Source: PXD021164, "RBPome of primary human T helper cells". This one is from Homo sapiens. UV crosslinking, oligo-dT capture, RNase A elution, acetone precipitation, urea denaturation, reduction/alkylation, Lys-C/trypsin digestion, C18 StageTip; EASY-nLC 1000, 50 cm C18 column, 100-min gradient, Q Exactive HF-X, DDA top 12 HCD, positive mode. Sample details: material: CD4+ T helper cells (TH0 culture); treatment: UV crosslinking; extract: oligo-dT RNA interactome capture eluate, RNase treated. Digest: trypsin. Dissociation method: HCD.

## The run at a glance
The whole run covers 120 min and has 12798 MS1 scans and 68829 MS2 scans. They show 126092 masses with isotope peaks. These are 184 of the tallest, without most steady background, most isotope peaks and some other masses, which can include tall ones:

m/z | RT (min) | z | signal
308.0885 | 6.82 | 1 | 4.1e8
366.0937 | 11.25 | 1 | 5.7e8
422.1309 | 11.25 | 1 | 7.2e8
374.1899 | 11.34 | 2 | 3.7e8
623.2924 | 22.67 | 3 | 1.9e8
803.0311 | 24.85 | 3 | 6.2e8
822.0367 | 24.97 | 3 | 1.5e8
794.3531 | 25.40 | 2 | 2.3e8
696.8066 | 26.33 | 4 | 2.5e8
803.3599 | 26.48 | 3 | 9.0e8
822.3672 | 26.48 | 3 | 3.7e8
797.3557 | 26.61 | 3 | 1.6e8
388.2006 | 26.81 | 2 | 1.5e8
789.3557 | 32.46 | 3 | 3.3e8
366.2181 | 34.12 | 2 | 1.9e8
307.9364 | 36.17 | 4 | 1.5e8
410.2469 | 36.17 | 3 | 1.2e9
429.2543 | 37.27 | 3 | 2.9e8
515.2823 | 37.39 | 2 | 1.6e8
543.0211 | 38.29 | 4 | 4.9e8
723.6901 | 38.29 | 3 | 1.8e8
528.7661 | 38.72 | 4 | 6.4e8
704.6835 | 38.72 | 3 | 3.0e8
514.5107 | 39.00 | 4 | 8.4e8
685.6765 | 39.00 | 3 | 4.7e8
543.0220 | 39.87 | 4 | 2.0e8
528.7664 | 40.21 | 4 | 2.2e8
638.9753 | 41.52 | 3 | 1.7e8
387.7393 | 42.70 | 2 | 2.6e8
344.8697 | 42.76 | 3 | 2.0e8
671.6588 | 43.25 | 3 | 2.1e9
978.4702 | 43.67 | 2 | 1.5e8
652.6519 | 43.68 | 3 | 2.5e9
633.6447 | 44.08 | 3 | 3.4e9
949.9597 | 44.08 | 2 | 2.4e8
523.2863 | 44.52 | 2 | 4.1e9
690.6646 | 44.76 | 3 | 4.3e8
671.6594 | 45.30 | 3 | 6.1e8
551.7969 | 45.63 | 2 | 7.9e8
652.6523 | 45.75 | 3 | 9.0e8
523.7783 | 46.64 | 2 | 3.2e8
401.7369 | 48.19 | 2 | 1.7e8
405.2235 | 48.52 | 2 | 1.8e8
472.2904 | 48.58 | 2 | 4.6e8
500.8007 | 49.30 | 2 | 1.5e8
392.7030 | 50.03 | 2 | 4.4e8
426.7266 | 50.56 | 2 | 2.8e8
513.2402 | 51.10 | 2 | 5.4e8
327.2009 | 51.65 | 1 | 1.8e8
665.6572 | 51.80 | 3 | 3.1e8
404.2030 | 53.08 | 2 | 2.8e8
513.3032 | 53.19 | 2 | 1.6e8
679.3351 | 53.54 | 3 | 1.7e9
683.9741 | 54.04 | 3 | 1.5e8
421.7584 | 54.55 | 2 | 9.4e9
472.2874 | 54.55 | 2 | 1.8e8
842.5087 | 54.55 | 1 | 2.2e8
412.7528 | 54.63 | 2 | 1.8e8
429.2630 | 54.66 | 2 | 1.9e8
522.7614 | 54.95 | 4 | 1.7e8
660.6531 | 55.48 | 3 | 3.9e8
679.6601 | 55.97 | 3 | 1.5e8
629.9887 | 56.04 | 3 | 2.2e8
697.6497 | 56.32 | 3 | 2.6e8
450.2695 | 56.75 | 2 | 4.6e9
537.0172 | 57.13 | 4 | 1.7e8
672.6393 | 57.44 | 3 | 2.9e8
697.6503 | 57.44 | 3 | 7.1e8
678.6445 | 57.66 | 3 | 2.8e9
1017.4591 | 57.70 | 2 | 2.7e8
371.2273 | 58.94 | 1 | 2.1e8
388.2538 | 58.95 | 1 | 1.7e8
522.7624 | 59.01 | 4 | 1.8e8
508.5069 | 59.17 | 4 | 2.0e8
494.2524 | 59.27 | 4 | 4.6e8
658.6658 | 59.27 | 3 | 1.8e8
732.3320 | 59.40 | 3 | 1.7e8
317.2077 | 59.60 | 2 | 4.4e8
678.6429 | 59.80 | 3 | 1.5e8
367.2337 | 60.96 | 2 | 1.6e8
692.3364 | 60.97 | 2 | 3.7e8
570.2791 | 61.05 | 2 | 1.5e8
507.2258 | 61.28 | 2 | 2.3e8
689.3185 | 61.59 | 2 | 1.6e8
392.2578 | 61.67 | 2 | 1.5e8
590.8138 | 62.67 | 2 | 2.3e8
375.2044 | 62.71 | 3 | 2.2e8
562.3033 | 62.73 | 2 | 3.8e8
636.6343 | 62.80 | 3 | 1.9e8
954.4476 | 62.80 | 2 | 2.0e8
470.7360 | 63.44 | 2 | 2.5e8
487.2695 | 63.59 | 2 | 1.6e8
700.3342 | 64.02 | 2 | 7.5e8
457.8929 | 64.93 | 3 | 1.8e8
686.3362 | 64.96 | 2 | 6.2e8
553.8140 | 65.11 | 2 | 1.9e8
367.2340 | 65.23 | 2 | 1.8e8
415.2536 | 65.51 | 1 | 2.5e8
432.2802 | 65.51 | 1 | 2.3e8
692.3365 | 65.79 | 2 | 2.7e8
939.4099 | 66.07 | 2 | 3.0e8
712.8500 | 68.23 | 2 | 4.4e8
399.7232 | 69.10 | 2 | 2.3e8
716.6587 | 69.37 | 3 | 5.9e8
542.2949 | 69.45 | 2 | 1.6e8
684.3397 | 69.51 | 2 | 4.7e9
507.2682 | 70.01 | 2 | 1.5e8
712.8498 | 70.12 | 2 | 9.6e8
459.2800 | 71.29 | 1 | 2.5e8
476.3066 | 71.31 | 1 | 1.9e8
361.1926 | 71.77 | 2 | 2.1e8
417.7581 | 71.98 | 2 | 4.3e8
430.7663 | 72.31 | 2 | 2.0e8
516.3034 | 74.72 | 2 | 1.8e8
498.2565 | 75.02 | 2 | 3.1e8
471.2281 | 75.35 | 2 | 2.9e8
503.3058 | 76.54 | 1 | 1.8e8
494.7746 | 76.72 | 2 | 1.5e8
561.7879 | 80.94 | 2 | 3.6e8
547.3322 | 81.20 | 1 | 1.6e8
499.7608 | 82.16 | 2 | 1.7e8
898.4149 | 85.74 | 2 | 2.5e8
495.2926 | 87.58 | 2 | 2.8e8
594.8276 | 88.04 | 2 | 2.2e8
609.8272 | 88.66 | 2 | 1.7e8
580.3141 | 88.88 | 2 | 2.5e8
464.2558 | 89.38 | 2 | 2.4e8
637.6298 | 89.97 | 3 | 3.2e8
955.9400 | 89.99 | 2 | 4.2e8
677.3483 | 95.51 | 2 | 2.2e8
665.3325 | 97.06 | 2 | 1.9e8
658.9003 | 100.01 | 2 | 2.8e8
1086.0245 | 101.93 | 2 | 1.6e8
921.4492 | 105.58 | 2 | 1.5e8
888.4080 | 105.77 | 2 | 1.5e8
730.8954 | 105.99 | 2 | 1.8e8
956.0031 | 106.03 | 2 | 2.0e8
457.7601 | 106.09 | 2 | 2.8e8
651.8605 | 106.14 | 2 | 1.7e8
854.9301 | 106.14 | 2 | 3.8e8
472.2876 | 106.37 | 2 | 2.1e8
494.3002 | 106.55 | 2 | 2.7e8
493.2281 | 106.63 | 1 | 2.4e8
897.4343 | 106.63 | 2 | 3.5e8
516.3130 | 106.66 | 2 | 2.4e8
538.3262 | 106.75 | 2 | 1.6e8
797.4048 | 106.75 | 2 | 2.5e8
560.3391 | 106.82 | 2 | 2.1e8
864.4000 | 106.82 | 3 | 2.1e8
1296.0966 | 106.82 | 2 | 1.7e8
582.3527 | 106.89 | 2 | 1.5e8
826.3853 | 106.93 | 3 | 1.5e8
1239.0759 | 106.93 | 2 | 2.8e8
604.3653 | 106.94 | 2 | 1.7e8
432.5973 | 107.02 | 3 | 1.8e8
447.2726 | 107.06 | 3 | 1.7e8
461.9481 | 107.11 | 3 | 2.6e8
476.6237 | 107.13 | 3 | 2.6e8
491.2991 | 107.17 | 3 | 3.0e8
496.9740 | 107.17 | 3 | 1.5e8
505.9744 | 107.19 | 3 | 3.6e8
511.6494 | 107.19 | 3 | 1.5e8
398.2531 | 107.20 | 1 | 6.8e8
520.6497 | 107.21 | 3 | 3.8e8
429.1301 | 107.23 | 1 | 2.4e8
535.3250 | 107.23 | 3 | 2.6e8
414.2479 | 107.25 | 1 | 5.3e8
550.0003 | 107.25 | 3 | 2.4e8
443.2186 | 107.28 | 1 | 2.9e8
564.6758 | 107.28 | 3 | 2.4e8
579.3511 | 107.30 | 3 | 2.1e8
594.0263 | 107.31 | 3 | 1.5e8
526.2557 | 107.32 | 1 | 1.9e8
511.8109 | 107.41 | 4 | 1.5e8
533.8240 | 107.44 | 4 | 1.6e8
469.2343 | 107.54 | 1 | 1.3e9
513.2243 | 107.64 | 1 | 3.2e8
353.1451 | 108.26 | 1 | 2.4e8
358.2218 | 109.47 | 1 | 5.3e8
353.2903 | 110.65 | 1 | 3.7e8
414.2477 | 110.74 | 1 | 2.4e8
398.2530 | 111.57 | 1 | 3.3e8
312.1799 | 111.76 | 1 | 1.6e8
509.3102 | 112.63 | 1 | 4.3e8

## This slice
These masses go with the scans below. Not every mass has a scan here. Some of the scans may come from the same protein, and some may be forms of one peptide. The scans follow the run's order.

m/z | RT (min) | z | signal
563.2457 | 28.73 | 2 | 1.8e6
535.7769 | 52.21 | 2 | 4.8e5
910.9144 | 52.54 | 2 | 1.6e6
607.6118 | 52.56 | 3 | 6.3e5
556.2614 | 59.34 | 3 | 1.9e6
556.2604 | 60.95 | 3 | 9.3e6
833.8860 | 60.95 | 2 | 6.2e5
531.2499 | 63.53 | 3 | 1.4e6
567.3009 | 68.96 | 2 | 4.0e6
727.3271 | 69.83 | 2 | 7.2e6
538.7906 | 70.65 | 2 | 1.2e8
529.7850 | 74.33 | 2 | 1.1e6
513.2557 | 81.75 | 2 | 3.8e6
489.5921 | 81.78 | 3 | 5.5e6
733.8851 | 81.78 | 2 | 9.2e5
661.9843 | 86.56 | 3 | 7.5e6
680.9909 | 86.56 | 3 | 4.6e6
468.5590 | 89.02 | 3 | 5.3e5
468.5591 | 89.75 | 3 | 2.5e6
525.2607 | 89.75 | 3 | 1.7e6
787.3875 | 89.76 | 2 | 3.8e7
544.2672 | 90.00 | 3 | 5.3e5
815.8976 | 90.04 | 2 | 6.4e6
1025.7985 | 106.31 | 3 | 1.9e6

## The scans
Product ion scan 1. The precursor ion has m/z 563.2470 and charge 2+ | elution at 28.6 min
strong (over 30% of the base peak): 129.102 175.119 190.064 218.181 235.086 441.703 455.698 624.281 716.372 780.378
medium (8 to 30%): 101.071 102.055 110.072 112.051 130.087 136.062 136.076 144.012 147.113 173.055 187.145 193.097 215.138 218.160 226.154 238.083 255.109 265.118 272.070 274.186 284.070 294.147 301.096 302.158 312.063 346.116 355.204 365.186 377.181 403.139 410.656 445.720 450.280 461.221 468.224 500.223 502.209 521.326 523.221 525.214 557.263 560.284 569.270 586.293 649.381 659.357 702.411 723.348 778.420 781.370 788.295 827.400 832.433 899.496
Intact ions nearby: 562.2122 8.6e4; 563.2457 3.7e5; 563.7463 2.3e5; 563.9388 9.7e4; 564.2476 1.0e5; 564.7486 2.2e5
Peak identities: 147.113: y1 +K, 294.147: y2 +M(+15.99), 365.186: y3 +A, 525.214: y4 +C(+57.02), 624.281: y5 +V, 723.348: y6 +V, 780.378: y7 +G, 346.116: b2 +(+57.02)-C(+57.02)Q, 403.139: b3 +G, 502.209: b4 +V, 129.102: y1-H2O, 130.087: y1-NH3, 560.284: y5-CH4SO, 659.357: y6-CH4SO, 716.372: y7-CH4SO, 190.064: a1, 101.071: Q immonium
Top hit: (+57.02)-C(+57.02)QGVVC(+57.02)AM(+15.99)K (confidence 70%); else another sequence or form (confidence 30%)

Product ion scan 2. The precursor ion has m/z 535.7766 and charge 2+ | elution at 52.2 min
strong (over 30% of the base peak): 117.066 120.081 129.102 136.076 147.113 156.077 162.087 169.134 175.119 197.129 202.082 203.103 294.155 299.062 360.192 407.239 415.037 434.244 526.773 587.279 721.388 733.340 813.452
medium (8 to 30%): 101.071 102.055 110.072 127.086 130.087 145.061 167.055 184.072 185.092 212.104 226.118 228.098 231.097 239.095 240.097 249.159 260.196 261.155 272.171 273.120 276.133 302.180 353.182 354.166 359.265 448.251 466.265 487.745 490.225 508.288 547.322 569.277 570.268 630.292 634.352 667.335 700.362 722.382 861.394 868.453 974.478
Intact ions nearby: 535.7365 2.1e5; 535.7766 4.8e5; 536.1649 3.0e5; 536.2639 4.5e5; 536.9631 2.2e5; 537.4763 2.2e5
Peak identities: 175.119: y1 +R, 490.225: y3 +EE(+57.02), 587.279: y4 +P, 700.362: y5 +L, 813.452: y6 +I, 240.097: b2-H2O, 353.182: b3-H2O, 354.166: b3-NH3, 466.265: b4-H2O, 101.071: a1, 526.773: precursor-H2O 2+, 102.055: E immonium
Top hit: QEILPEE(+57.02)R (confidence 40%); else QEILPE(+57.02)ER (confidence 35%); else another sequence or form (confidence 25%)
The site of the modification is ambiguous.

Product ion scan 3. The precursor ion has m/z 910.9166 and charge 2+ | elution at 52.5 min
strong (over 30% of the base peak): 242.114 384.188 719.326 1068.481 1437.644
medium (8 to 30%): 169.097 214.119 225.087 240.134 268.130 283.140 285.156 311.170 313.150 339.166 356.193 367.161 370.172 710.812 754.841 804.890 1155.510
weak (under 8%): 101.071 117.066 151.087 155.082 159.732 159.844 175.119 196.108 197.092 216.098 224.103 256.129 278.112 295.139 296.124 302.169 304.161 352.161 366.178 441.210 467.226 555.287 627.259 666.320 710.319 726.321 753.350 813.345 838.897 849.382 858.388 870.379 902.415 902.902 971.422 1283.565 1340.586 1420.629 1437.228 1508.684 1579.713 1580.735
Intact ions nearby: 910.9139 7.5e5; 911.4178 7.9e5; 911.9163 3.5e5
Peak identities: 175.119: y1 +R, 304.161: y2 +E, 467.226: y3 +Y, 627.259: y4 +C(+57.02), 726.321: y5 +V, 813.345: y6 +S, 870.379: y7 +G, 971.422: y8 +T, 1068.481: y9 +P, 1155.510: y10 +S, 1283.565: y11 +Q, 1340.586: y12 +G, 1437.644: y13 +P, 719.326: y13 2+, 1508.684: y14 +A, 754.841: y14 2+, 1579.713: y15 +A, 838.897: y16 2+ +P, 242.114: b2 +(+57.02)-SP, 313.150: b3 +A, 384.188: b4 +A, 666.320: b7 +PGQ, 753.350: b8 +S, 1420.629: y13-NH3, 710.319: y13-H2O 2+, 710.812: y13-NH3 2+, 224.103: b2-H2O, 295.139: b3-H2O, 366.178: b4-H2O, 117.066: a1, 214.119: a2, 285.156: a3, 356.193: a4, 902.415: precursor-NH3 2+, 155.082: int. PG, 169.097: int. PA, 216.098: int. QS, 240.134: int. PAA, 256.129: int. PTG, 283.140: int. PGQ, 370.172: int. PGQS, 101.071: Q immonium
Top hit: (+57.02)-SPAAPGQSPTGSVC(+57.02)YER (confidence 80%); else another sequence or form (confidence 20%)

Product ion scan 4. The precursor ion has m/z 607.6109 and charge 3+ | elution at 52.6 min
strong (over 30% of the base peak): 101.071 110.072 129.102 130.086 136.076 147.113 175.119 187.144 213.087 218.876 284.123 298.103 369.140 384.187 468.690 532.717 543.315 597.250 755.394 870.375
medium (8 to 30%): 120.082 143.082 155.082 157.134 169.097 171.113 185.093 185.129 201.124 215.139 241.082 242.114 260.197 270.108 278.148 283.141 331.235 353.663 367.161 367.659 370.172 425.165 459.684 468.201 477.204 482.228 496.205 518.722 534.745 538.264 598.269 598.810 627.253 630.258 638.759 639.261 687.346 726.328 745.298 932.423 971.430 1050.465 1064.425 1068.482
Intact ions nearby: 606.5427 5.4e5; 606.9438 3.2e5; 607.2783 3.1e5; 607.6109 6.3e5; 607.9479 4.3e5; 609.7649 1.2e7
Peak identities: 175.119: y1 +R, 627.253: y4 +C(+57.02)YE, 726.328: y5 +V, 870.375: y7 +GS, 971.430: y8 +T, 1068.482: y9 +P, 534.745: y9 2+, 242.114: b2 +(+57.02)-SP, 384.187: b4 +AA, 538.264: b6 +PG, 1050.465: y9-H2O, 101.071: Q immonium, 136.076: Y immonium
Top hit: (+57.02)-SPAAPGQSPTGSVC(+57.02)YER (confidence 70%); else another sequence or form (confidence 30%)

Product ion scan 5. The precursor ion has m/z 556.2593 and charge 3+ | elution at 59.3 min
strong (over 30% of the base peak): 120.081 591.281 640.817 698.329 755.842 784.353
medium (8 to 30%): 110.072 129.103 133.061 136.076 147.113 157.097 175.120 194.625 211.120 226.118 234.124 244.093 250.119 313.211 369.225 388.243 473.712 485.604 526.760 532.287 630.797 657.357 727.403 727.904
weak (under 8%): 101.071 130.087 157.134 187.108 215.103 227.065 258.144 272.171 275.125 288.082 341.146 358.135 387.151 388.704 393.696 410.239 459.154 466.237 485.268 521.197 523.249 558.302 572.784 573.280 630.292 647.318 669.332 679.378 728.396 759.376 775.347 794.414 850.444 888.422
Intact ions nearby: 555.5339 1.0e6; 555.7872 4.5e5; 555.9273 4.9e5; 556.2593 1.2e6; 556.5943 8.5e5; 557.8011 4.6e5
Peak identities: none
Top hit: unidentified

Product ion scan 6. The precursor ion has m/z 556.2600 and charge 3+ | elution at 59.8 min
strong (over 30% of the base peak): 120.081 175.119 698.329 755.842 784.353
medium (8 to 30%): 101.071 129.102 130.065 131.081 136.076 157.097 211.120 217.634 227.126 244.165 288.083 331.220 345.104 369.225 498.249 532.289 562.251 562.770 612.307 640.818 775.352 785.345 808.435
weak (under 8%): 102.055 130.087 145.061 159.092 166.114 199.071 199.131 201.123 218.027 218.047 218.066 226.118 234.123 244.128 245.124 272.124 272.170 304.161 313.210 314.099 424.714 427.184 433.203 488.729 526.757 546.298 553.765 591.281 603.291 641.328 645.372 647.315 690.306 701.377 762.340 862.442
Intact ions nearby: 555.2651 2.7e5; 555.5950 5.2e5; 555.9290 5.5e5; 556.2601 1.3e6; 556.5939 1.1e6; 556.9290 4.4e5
Peak identities: 175.119: y1 +R, 331.220: y2 +R, 166.114: y2 2+, 424.714: y7 2+, 498.249: y8 2+ +F, 562.770: y9 2+ +E, 612.307: y10 2+ +V, 698.329: y11 2+ +D(+57.02), 755.842: y12 2+ +D, 784.353: y13 2+ +G, 157.097: b2 +VG, 272.124: b3 +D, 313.210: y2-H2O, 603.291: y5-NH3, 553.765: y9-H2O 2+, 775.352: y13-H2O 2+, 129.102: a2, 244.128: a3, 288.083: int. DD(+57.02), 345.104: int. GDD(+57.02), 102.055: E immonium, 120.081: F immonium
Top hit: VGDD(+57.02)VEFEVSSDRR (confidence 50%); else VGDDVE(+57.02)FEVSSDRR (confidence 20%); else another sequence or form (confidence 30%)
The site of the modification is ambiguous.

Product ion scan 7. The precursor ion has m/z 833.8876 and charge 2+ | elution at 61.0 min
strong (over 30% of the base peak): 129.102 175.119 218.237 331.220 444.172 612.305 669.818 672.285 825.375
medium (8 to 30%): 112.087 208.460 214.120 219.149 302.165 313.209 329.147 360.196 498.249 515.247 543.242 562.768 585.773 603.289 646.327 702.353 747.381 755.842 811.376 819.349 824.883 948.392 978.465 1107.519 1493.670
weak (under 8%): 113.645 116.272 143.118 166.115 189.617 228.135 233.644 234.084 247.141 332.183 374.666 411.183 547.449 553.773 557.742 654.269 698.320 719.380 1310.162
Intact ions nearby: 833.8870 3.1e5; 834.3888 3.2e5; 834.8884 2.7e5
Peak identities: 175.119: y1 +R, 331.220: y2 +R, 719.380: y6, 498.249: y8 2+ +FE, 562.768: y9 2+ +E, 612.305: y10 2+ +V, 669.818: y11 2+ +D, 755.842: y13 2+ +GD, 214.120: b2 +(+57.02)-VG, 329.147: b3 +D, 444.172: b4 +D, 543.242: b5 +V, 672.285: b6 +E, 819.349: b7 +F, 948.392: b8 +E, 313.209: y2-H2O, 603.289: y5-NH3, 702.353: y6-NH3, 978.465: y8-NH3, 654.269: b6-H2O, 129.102: a1, 515.247: a5, 824.883: precursor-H2O 2+, 825.375: precursor-NH3 2+, 112.087: R-NH3 immonium
Top hit: (+57.02)-VGDDVEFEVSSDRR (confidence 90%)

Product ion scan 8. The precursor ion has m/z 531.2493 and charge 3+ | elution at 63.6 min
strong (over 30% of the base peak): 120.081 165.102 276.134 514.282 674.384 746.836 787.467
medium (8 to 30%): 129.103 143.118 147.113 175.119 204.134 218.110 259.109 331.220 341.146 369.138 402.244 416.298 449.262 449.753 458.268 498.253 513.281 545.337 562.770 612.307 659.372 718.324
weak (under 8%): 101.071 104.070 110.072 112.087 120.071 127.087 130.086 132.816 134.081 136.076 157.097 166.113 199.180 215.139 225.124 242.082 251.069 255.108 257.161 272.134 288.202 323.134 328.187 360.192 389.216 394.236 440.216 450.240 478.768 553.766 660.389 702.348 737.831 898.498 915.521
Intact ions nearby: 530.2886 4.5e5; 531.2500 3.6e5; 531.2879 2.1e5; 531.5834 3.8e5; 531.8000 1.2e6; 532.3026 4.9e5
Peak identities: 175.119: y1 +R, 331.220: y2 +R, 166.113: y2 2+, 360.192: y6 2+, 498.253: y8 2+ +FE, 562.770: y9 2+ +E, 612.307: y10 2+ +V, 718.324: y12 2+ +D(-18.01)D, 746.836: y13 2+ +G, 157.097: b2 +VG, 369.138: b4 +D(-18.01)D, 702.348: y6-NH3, 553.766: y9-H2O 2+, 737.831: y13-H2O 2+, 129.103: a2, 341.146: a4, 112.087: R-NH3 immonium, 120.081: F immonium
Top hit: VGD(-18.01)DVEFEVSSDRR (confidence 45%); else VGDD(-18.01)VEFEVSSDRR (confidence 45%)
The site of the modification is ambiguous.

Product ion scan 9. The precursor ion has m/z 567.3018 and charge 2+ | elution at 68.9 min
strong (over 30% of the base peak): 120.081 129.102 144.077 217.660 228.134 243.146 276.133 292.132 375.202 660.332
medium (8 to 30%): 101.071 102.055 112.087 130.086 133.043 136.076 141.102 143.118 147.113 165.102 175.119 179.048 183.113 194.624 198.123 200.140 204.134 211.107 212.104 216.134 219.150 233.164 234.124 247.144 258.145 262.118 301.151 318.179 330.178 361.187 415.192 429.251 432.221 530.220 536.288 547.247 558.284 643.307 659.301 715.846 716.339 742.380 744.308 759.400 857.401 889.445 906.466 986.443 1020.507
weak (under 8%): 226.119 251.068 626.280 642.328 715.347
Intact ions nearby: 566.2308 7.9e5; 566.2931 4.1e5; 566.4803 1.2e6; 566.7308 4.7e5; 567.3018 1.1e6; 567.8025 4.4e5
Peak identities: none
Top hit: not identified

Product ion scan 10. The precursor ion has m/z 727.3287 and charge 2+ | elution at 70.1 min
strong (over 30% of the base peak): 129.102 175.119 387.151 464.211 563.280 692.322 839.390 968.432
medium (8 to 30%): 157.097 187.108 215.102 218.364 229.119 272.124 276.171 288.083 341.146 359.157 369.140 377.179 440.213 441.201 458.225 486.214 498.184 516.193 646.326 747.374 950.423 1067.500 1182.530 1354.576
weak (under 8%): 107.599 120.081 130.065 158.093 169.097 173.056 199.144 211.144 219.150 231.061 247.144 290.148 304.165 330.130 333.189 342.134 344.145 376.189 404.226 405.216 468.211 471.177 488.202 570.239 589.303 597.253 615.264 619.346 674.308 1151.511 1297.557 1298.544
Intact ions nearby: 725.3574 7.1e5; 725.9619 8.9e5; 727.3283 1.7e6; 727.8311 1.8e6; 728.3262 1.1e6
Peak identities: 175.119: y1 +R, 290.148: y2 +D, 377.179: y3 +S, 464.211: y4 +S, 563.280: y5 +V, 692.322: y6 +E, 839.390: y7 +F, 968.432: y8 +E, 1067.500: y9 +V, 1182.530: y10 +D, 1297.557: y11 +D, 1354.576: y12 +G, 157.097: b2 +VG, 272.124: b3 +D, 387.151: b4 +D, 615.264: b6 +VE, 158.093: y1-NH3, 674.308: y6-H2O, 950.423: y8-H2O, 369.140: b4-H2O, 468.211: b5-H2O, 597.253: b6-H2O, 129.102: a2, 359.157: a4, 169.097: int. VS-H2O, 173.056: int. GD, 187.108: int. VS, 215.102: int. DV, 229.119: int. VE, 231.061: int. DD, 288.083: int. GDD, 330.130: int. DDV, 344.145: int. DVE, 376.189: int. VEF, 120.081: F immonium
Top hit: VGDDVEFEVSSDR (confidence 99%)

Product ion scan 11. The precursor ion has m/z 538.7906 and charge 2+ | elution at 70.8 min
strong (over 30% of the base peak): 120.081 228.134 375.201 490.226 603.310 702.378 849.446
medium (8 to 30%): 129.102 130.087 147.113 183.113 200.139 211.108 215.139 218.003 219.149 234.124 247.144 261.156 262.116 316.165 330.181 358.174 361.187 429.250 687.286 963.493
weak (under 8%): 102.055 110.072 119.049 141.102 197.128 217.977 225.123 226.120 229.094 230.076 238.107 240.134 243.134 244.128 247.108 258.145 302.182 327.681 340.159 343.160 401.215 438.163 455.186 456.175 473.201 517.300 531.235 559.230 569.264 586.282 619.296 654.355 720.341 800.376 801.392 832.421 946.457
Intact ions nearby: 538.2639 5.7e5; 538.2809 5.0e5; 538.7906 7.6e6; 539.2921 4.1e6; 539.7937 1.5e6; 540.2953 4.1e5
Peak identities: 147.113: y1 +K, 261.156: y2 +N, 490.226: y4 +DN, 603.310: y5 +I, 849.446: y7 +FV, 963.493: y8 +N, 228.134: b2 +IN, 375.201: b3 +F, 702.378: b6 +VID, 129.102: y1-H2O, 130.087: y1-NH3, 244.128: y2-NH3, 473.201: y4-NH3, 586.282: y5-NH3, 832.421: y7-NH3, 946.457: y8-NH3, 211.108: b2-NH3, 358.174: b3-NH3, 200.139: a2, 219.149: int. FV-CO, 229.094: int. NN, 230.076: int. DN, 247.144: int. FV, 343.160: int. IDN, 361.187: int. NFV, 120.081: F immonium
Top hit: INFVIDNNK (confidence 99%)

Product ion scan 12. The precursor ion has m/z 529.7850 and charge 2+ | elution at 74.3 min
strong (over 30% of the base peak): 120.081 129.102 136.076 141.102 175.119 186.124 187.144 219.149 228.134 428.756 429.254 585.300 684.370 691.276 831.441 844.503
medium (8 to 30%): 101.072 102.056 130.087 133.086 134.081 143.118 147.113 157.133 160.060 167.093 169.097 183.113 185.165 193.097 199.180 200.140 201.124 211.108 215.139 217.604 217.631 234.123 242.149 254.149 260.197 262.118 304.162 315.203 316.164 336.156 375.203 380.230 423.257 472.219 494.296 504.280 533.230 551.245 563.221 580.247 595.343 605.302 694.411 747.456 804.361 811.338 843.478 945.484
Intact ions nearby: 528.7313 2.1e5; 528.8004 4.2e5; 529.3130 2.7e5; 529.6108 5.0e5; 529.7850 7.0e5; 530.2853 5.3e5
Compared with scan 11, the neutral mass is about 18.01 Da lighter. Recurring here: that scan's b2, b3 and y1. Moved by the same mass: scan 11's b6 to 684.370, y4 to 472.219, y5 to 585.300, y7 to 831.441, y8 to 945.484.
Peak identities: 147.113: y1 +K, 472.219: y4 +D(-18.01)NN, 585.300: y5 +I, 831.441: y7 +FV, 945.484: y8 +N, 228.134: b2 +IN, 375.203: b3 +F, 684.370: b6 +VID(-18.01), 129.102: y1-H2O, 130.087: y1-NH3, 211.108: b2-NH3, 200.140: a2, 120.081: F immonium
Top hit: INFVID(-18.01)NNK (confidence 85%); else another sequence or form (confidence 15%)

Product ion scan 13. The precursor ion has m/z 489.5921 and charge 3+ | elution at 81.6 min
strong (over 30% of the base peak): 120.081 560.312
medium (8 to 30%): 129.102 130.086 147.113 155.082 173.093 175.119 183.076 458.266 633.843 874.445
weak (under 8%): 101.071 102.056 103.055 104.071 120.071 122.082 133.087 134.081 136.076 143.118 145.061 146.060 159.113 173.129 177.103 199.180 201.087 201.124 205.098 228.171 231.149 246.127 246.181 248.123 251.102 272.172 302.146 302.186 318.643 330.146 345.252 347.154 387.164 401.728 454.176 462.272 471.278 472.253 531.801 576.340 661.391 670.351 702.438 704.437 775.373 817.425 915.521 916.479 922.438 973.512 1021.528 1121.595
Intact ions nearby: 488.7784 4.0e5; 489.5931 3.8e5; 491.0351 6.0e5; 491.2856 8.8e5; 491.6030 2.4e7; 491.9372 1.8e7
Peak identities: 147.113: y1 +K, 246.181: y2 +V, 345.252: y3 +V, 173.129: y3 2+, 401.728: y7 2+, 915.521: y8 +I, 458.266: y8 2+, 531.801: y9 2+ +F, 560.312: y10 2+ +G, 633.843: y11 2+ +F, 201.087: b2 +EA, 129.102: y1-H2O, 130.086: y1-NH3, 228.171: y2-H2O, 183.076: b2-H2O, 330.146: b3-H2O, 387.164: b4-H2O, 102.056: a1, 173.093: a2, 177.103: int. FG-CO, 205.098: int. FG, 120.081: F immonium
Top hit: EAFGFIERGDVVK (confidence 99%)

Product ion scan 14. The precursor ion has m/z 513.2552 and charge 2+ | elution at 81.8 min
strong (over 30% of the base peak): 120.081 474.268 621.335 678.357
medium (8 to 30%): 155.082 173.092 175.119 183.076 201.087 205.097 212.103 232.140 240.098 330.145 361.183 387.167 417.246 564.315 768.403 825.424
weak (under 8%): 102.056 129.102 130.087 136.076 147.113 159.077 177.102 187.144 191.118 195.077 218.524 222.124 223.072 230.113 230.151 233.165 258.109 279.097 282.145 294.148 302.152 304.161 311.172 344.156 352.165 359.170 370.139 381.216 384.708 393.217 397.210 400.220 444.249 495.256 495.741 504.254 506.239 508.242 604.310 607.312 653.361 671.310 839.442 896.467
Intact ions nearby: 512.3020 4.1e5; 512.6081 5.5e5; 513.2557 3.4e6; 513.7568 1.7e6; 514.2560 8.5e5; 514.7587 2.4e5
Peak identities: 175.119: y1 +R, 361.183: y2 +E(+57.02), 474.268: y3 +I, 621.335: y4 +F, 311.172: y4 2+, 678.357: y5 +G, 825.424: y6 +F, 896.467: y7 +A, 201.087: b2 +EA, 344.156: y2-NH3, 604.310: y4-NH3, 183.076: b2-H2O, 330.145: b3-H2O, 387.167: b4-H2O, 102.056: a1, 173.092: a2, 504.254: precursor-H2O 2+, 177.102: int. FG-CO, 205.097: int. FG, 352.165: int. FGF, 120.081: F immonium
Top hit: EAFGFIE(+57.02)R (confidence 40%); else E(+57.02)AFGFIER (confidence 20%); else (+57.02)-EAFGFIER (confidence 10%); else another sequence or form (confidence 30%)
The site of the modification is ambiguous.

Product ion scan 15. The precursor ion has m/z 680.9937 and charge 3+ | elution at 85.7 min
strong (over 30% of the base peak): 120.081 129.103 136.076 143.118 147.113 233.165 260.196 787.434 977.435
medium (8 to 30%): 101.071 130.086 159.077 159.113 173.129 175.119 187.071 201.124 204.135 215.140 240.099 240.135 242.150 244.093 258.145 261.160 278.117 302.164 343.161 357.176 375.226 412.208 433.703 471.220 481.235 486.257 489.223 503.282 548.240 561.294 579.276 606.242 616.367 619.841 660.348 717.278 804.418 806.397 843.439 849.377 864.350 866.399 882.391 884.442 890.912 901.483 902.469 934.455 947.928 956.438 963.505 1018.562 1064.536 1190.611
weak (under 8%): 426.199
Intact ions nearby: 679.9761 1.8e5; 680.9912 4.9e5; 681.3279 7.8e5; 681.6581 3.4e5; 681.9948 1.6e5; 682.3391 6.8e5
Peak identities: 147.113: y1 +K, 260.196: y2 +L, 375.226: y3 +D, 503.282: y4 +Q, 616.367: y5 +L, 787.434: y7 +GN, 901.483: y8 +N, 1064.536: y9 +Y, 890.912: y14 2+, 261.160: b2 +LF, 849.377: b6, 977.435: b7 +Q, 489.223: b7 2+, 947.928: b15 2+, 129.103: y1-H2O, 130.086: y1-NH3, 486.257: y4-NH3, 884.442: y8-NH3, 882.391: b14-H2O 2+, 233.165: a2, 242.150: int. LQ, 244.093: int. QD, 357.176: int. LQD, 471.220: int. NLQD, 101.071: Q immonium, 120.081: F immonium, 136.076: Y immonium
Top hit: LFFH(+57.02)C(+57.02)SQYNGNLQDLK (confidence 70%); else another sequence or form (confidence 30%)

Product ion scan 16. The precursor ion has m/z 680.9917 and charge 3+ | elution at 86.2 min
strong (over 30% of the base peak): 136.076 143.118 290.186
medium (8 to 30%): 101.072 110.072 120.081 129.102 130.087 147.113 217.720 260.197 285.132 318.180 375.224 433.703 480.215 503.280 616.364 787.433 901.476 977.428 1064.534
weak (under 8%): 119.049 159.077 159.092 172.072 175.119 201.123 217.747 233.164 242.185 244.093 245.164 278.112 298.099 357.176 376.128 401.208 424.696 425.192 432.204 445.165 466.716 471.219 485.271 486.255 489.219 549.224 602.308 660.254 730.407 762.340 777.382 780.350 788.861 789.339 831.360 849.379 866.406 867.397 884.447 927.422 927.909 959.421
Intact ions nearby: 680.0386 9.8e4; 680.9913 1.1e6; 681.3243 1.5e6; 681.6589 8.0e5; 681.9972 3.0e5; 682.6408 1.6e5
Peak identities: 147.113: y1 +K, 260.197: y2 +L, 375.224: y3 +D, 503.280: y4 +Q, 616.364: y5 +L, 730.407: y6 +N, 787.433: y7 +G, 901.476: y8 +N, 1064.534: y9 +Y, 788.861: y13 2+, 318.180: b2 +(+57.02)-LF, 602.308: b4 +FH, 762.340: b5 +C(+57.02), 849.379: b6 +S, 425.192: b6 2+, 977.428: b7 +Q, 489.219: b7 2+, 129.102: y1-H2O, 130.087: y1-NH3, 242.185: y2-H2O, 485.271: y4-H2O, 486.255: y4-NH3, 884.447: y8-NH3, 780.350: y13-NH3 2+, 927.422: y15-NH3 2+, 831.360: b6-H2O, 959.421: b7-H2O, 480.215: b7-H2O 2+, 143.118: a1, 290.186: a2, 172.072: int. NG, 244.093: int. QD, 278.112: int. YN, 285.132: int. FH, 298.099: int. HC(+57.02), 357.176: int. LQD, 376.128: int. C(+57.02)SQ, 432.204: int. FFH, 445.165: int. FHC(+57.02), 471.219: int. NLQD, 101.072: Q immonium, 110.072: H immonium, 120.081: F immonium, 136.076: Y immonium
Top hit: (+57.02)-LFFHC(+57.02)SQYNGNLQDLK (confidence 70%); else another sequence or form (confidence 30%)

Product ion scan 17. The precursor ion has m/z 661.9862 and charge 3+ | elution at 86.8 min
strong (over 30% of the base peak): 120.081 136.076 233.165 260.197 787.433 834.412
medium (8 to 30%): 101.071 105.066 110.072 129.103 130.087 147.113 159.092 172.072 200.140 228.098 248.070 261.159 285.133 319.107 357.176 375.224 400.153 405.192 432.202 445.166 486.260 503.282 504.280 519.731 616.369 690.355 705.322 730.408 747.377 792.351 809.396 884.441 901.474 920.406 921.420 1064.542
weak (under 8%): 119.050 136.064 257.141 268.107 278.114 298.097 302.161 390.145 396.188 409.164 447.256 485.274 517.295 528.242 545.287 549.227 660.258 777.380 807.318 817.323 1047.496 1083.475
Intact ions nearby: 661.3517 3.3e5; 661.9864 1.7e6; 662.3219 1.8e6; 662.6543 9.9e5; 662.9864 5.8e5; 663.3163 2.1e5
Peak identities: 147.113: y1 +K, 260.197: y2 +L, 375.224: y3 +D, 503.282: y4 +Q, 616.369: y5 +L, 730.408: y6 +N, 787.433: y7 +G, 901.474: y8 +N, 1064.542: y9 +Y, 261.159: b2 +LF, 545.287: b4 +FH, 705.322: b5 +C(+57.02), 792.351: b6 +S, 920.406: b7 +Q, 1083.475: b8 +Y, 129.103: y1-H2O, 130.087: y1-NH3, 485.274: y4-H2O, 486.260: y4-NH3, 884.441: y8-NH3, 233.165: a2, 517.295: a4, 172.072: int. NG, 248.070: int. C(+57.02)S, 257.141: int. FH-CO, 278.114: int. YN, 285.133: int. FH, 298.097: int. HC(+57.02), 357.176: int. LQD, 432.202: int. FFH, 445.166: int. FHC(+57.02), 101.071: Q immonium, 110.072: H immonium, 120.081: F immonium, 136.076: Y immonium
Top hit: LFFHC(+57.02)SQYNGNLQDLK (confidence 99%)

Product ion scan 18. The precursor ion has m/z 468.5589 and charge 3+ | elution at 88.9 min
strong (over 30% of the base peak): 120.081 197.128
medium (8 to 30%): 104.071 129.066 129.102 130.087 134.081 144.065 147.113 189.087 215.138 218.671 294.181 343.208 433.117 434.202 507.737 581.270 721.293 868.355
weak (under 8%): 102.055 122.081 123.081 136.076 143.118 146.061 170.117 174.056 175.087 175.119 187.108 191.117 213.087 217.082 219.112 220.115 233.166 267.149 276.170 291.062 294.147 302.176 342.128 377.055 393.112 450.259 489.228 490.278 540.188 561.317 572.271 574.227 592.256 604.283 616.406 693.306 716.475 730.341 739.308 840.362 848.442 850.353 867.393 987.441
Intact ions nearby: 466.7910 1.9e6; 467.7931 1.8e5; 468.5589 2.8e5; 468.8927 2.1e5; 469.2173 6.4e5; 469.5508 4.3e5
Peak identities: 147.113: y1 +K, 294.181: y2 +F, 730.341: y5 +YSE(+57.02), 867.393: y6 +H, 434.202: y6 2+, 507.737: y7 2+ +F, 581.270: y8 2+ +F, 129.102: y1-H2O, 130.087: y1-NH3, 276.170: y2-H2O, 572.271: y8-H2O 2+, 102.055: a1, 215.138: a2, 574.227: int. HYSE(+57.02), 120.081: F immonium, 136.076: Y immonium
Top hit: EIFFHYSE(+57.02)FK (confidence 60%); else EIFFH(+57.02)YSEFK (confidence 10%); else another sequence or form (confidence 30%)
The site of the modification is ambiguous.

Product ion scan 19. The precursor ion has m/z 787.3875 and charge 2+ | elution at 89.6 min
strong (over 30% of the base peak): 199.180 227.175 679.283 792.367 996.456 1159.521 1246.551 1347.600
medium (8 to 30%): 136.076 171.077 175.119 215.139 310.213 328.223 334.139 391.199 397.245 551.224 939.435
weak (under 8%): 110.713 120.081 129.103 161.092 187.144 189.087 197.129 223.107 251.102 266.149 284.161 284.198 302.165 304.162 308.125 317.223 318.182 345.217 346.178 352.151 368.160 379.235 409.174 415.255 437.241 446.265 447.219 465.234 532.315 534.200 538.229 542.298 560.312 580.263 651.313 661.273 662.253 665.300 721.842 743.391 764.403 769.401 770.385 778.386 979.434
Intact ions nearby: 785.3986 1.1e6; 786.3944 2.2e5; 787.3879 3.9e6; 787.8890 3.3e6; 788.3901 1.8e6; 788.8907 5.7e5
Peak identities: 175.119: y1 +R, 304.162: y2 +E, 551.224: y4 +C(+57.02)S, 679.283: y5 +Q, 792.367: y6 +I, 939.435: y7 +F, 996.456: y8 +G, 1159.521: y9 +Y, 580.263: y9 2+, 1246.551: y10 +S, 1347.600: y11 +T, 227.175: b2 +LL, 328.223: b3 +T, 415.255: b4 +S, 534.200: y4-NH3, 661.273: y5-H2O, 662.253: y5-NH3, 979.434: y8-NH3, 665.300: y11-H2O 2+, 721.842: y12-H2O 2+, 310.213: b3-H2O, 397.245: b4-H2O, 560.312: b5-H2O, 764.403: b7-H2O, 199.180: a2, 778.386: precursor-H2O 2+, 161.092: int. TS-CO, 171.077: int. TS-H2O, 187.144: int. LT-CO, 189.087: int. TS, 197.129: int. LT-H2O, 215.139: int. LT, 223.107: int. SY-CO, 251.102: int. SY, 308.125: int. SYG, 318.182: int. GFI, 334.139: int. TSY-H2O, 352.151: int. TSY, 368.160: int. YGF, 409.174: int. TSYG, 465.234: int. LTSY, 120.081: F immonium, 136.076: Y immonium
Top hit: LLTSYGFIQC(+57.02)SER (confidence 99%)

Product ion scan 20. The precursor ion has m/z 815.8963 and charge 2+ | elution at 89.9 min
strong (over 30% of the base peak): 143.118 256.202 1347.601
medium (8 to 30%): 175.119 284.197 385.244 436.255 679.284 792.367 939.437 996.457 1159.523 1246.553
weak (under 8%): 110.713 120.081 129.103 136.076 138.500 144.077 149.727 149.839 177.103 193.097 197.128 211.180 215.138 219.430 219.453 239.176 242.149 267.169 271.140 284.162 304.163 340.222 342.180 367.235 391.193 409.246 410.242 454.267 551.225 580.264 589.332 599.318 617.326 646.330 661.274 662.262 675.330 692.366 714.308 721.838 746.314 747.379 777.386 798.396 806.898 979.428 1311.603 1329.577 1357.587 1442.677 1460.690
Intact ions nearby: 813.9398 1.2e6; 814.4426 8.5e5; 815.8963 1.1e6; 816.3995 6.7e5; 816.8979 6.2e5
Relative to scan 19, the neutral mass is about 57.02 Da heavier. Shared peaks include that scan's y5, y6, y7, y8, y9, y9 2+, y10 and y11. Moved by the same mass: that scan's b2 to 284.197, b3 to 385.244.
Peak identities: 175.119: y1 +R, 304.163: y2 +E, 391.193: y3 +S, 551.225: y4 +C(+57.02), 679.284: y5 +Q, 792.367: y6 +I, 939.437: y7 +F, 996.457: y8 +G, 1159.523: y9 +Y, 580.264: y9 2+, 1246.553: y10 +S, 1347.601: y11 +T, 1460.690: y12 +L, 284.197: b2 +(+57.02)-LL, 385.244: b3 +T, 692.366: b6 +SYG, 661.274: y5-H2O, 662.262: y5-NH3, 979.428: y8-NH3, 1442.677: y12-H2O, 721.838: y12-H2O 2+, 367.235: b3-H2O, 454.267: b4-H2O, 617.326: b5-H2O, 143.118: a1, 256.202: a2, 806.898: precursor-H2O 2+, 197.128: int. LT-H2O, 215.138: int. LT, 242.149: int. IQ, 120.081: F immonium, 136.076: Y immonium
Top hit: (+57.02)-LLTSYGFIQC(+57.02)SER (confidence 75%); else another sequence or form (confidence 25%)

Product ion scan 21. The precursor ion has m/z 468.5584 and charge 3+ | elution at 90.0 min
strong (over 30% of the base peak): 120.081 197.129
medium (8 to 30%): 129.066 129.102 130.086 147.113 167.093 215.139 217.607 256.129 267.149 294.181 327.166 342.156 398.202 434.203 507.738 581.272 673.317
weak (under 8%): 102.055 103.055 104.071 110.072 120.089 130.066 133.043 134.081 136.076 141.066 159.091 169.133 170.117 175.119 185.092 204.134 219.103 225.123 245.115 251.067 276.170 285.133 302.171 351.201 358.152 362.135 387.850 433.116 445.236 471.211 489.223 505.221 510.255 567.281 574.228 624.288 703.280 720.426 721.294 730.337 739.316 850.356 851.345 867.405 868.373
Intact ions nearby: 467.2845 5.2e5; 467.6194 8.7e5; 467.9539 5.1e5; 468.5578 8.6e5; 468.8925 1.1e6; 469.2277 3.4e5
Peak identities: 147.113: y1 +K, 294.181: y2 +F, 510.255: y4 +SE, 673.317: y5 +Y, 867.405: y6 +H(+57.02), 434.203: y6 2+, 507.738: y7 2+ +F, 581.272: y8 2+ +F, 387.850: y8 3+, 129.102: y1-H2O, 130.086: y1-NH3, 276.170: y2-H2O, 225.123: b2-H2O, 102.055: a1, 215.139: a2, 342.156: int. FH(+57.02), 358.152: int. H(+57.02)Y, 489.223: int. FFH(+57.02), 505.221: int. FH(+57.02)Y, 574.228: int. H(+57.02)YSE, 110.072: H immonium, 120.081: F immonium, 136.076: Y immonium
Top hit: EIFFH(+57.02)YSEFK (confidence 75%); else another sequence or form (confidence 25%)

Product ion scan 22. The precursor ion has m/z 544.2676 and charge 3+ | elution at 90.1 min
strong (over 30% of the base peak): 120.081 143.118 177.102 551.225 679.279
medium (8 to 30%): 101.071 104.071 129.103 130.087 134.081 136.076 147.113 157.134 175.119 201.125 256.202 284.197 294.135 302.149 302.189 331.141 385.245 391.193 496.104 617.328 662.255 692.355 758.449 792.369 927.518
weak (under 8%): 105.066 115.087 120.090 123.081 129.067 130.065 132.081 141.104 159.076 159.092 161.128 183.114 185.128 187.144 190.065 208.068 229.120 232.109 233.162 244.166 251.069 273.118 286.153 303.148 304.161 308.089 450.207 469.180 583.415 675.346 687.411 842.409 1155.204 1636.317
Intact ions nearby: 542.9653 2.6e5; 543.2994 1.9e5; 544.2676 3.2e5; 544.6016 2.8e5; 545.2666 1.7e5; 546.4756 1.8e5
Relative to scan 19, the neutral mass is about 57.02 Da heavier. The peaks in common include that scan's y1, y2, y4, y5 and y6. Moved by the same mass: scan 19's b2 to 284.197, b3 to 385.245.
Peak identities: 175.119: y1 +R, 304.161: y2 +E, 391.193: y3 +S, 551.225: y4 +C(+57.02), 679.279: y5 +Q, 792.369: y6 +I, 284.197: b2 +(+57.02)-LL, 385.245: b3 +T, 692.355: b6 +SYG, 286.153: y2-H2O, 662.255: y5-NH3, 331.141: y5-H2O 2+, 617.328: b5-H2O, 143.118: a1, 256.202: a2, 101.071: Q immonium, 120.081: F immonium, 136.076: Y immonium
Top hit: (+57.02)-LLTSYGFIQC(+57.02)SER (confidence 70%); else another sequence or form (confidence 30%)

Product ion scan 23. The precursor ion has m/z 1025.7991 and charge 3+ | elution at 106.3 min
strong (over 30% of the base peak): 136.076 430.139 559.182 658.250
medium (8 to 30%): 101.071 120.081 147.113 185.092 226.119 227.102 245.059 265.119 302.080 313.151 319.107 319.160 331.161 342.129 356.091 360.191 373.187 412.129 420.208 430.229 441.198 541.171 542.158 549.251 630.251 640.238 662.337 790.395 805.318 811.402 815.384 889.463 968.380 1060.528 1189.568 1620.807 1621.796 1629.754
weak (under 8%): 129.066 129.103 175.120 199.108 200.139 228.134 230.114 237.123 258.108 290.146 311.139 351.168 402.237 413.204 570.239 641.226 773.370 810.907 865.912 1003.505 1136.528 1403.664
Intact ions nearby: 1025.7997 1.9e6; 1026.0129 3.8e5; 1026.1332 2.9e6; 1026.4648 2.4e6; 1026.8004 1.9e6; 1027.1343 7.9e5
Peak identities: 147.113: y1 +K, 319.160: y3 +GD, 420.208: y4 +T, 549.251: y5 +E, 662.337: y6 +L, 790.395: y7 +Q, 889.463: y8 +V, 1003.505: y9 +N, 1060.528: y10 +G, 1189.568: y11 +E, 1403.664: y13 +DV, 1629.754: y15 +PE, 815.384: y15 2+, 865.912: y16 2+ +T, 245.059: b2 +M(+15.99)N(-17.03), 302.080: b3 +G, 430.139: b4 +Q, 559.182: b5 +E, 658.250: b6 +V, 805.318: b7 +F, 968.380: b8 +Y, 129.103: y1-H2O, 773.370: y7-NH3, 412.129: b4-H2O, 541.171: b5-H2O, 542.158: b5-NH3, 640.238: b6-H2O, 641.226: b6-NH3, 630.251: a6, 199.108: int. TP, 200.139: int. VQ-CO, 227.102: int. PE, 228.134: int. VQ, 230.114: int. QE-CO, 237.123: int. TY-CO, 258.108: int. QE, 265.119: int. TY, 311.139: int. FY, 342.129: int. PED, 441.198: int. PEDV, 570.239: int. PEDVE, 101.071: Q immonium, 120.081: F immonium, 136.076: Y immonium
Top hit: M(+15.99)N(-17.03)GQEVFYLTYTPEDVEGNVQLETGDK (confidence 65%); else M(+15.99)NGQ(-17.03)EVFYLTYTPEDVEGNVQLETGDK (confidence 5%); else another sequence or form (confidence 30%)
The site of the modification is ambiguous.

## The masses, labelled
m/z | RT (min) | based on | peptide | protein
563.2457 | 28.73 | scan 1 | (+57.02)-C(+57.02)QGVVC(+57.02)AM(+15.99)K (uncertain) | CSDE1, if the peptide is right
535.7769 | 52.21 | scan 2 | QEILPEE(+57.02)R (only a guess) | CSDE1, if the peptide is right
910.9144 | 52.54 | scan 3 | (+57.02)-SPAAPGQSPTGSVC(+57.02)YER (uncertain) | CSDE1, if the peptide is right
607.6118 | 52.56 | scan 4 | (+57.02)-SPAAPGQSPTGSVC(+57.02)YER (uncertain) | CSDE1, if the peptide is right
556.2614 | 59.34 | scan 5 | unlabelled | -
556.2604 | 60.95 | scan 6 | VGDD(+57.02)VEFEVSSDRR (uncertain) | CSDE1, if the peptide is right
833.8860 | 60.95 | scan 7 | (+57.02)-VGDDVEFEVSSDRR | CSDE1
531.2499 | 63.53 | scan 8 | VGD(-18.01)DVEFEVSSDRR (site uncertain) | CSDE1
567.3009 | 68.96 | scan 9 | unlabelled | -
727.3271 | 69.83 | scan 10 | VGDDVEFEVSSDR | CSDE1
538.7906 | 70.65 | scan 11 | INFVIDNNK | CSDE1
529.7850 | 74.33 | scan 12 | INFVID(-18.01)NNK | CSDE1
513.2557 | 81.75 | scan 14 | EAFGFIE(+57.02)R (only a guess) | CSDE1, if the peptide is right
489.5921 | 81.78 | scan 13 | EAFGFIERGDVVK | CSDE1
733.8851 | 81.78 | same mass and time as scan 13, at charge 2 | EAFGFIERGDVVK | CSDE1
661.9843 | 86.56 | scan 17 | LFFHC(+57.02)SQYNGNLQDLK | CSDE1
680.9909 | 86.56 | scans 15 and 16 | LFFH(+57.02)C(+57.02)SQYNGNLQDLK (uncertain) | CSDE1, if the peptide is right
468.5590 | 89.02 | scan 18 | EIFFHYSE(+57.02)FK (uncertain) | CSDE1, if the peptide is right
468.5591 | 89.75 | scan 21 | EIFFH(+57.02)YSEFK (uncertain) | CSDE1, if the peptide is right
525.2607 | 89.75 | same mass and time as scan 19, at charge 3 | LLTSYGFIQC(+57.02)SER | CSDE1
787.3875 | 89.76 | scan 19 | LLTSYGFIQC(+57.02)SER | CSDE1
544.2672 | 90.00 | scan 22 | (+57.02)-LLTSYGFIQC(+57.02)SER (uncertain) | CSDE1, if the peptide is right
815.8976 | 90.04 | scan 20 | (+57.02)-LLTSYGFIQC(+57.02)SER (uncertain) | CSDE1, if the peptide is right
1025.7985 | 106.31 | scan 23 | M(+15.99)N(-17.03)GQEVFYLTYTPEDVEGNVQLETGDK (uncertain) | a variant or close relative of CSDE1, if the peptide is right

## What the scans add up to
- Scans 7, 8, 10, 11, 12, 13, 17 and 19: 6 peptides of Cold shock domain-containing protein E1 (CSDE1, O75534). These scans cover residues 33-45, 49-78, 158-166 and 195-207 of its 798 residues. Scans 1, 2, 3, 4, 6, 14, 15, 16, 18, 20, 21, 22 and 23 may belong here too.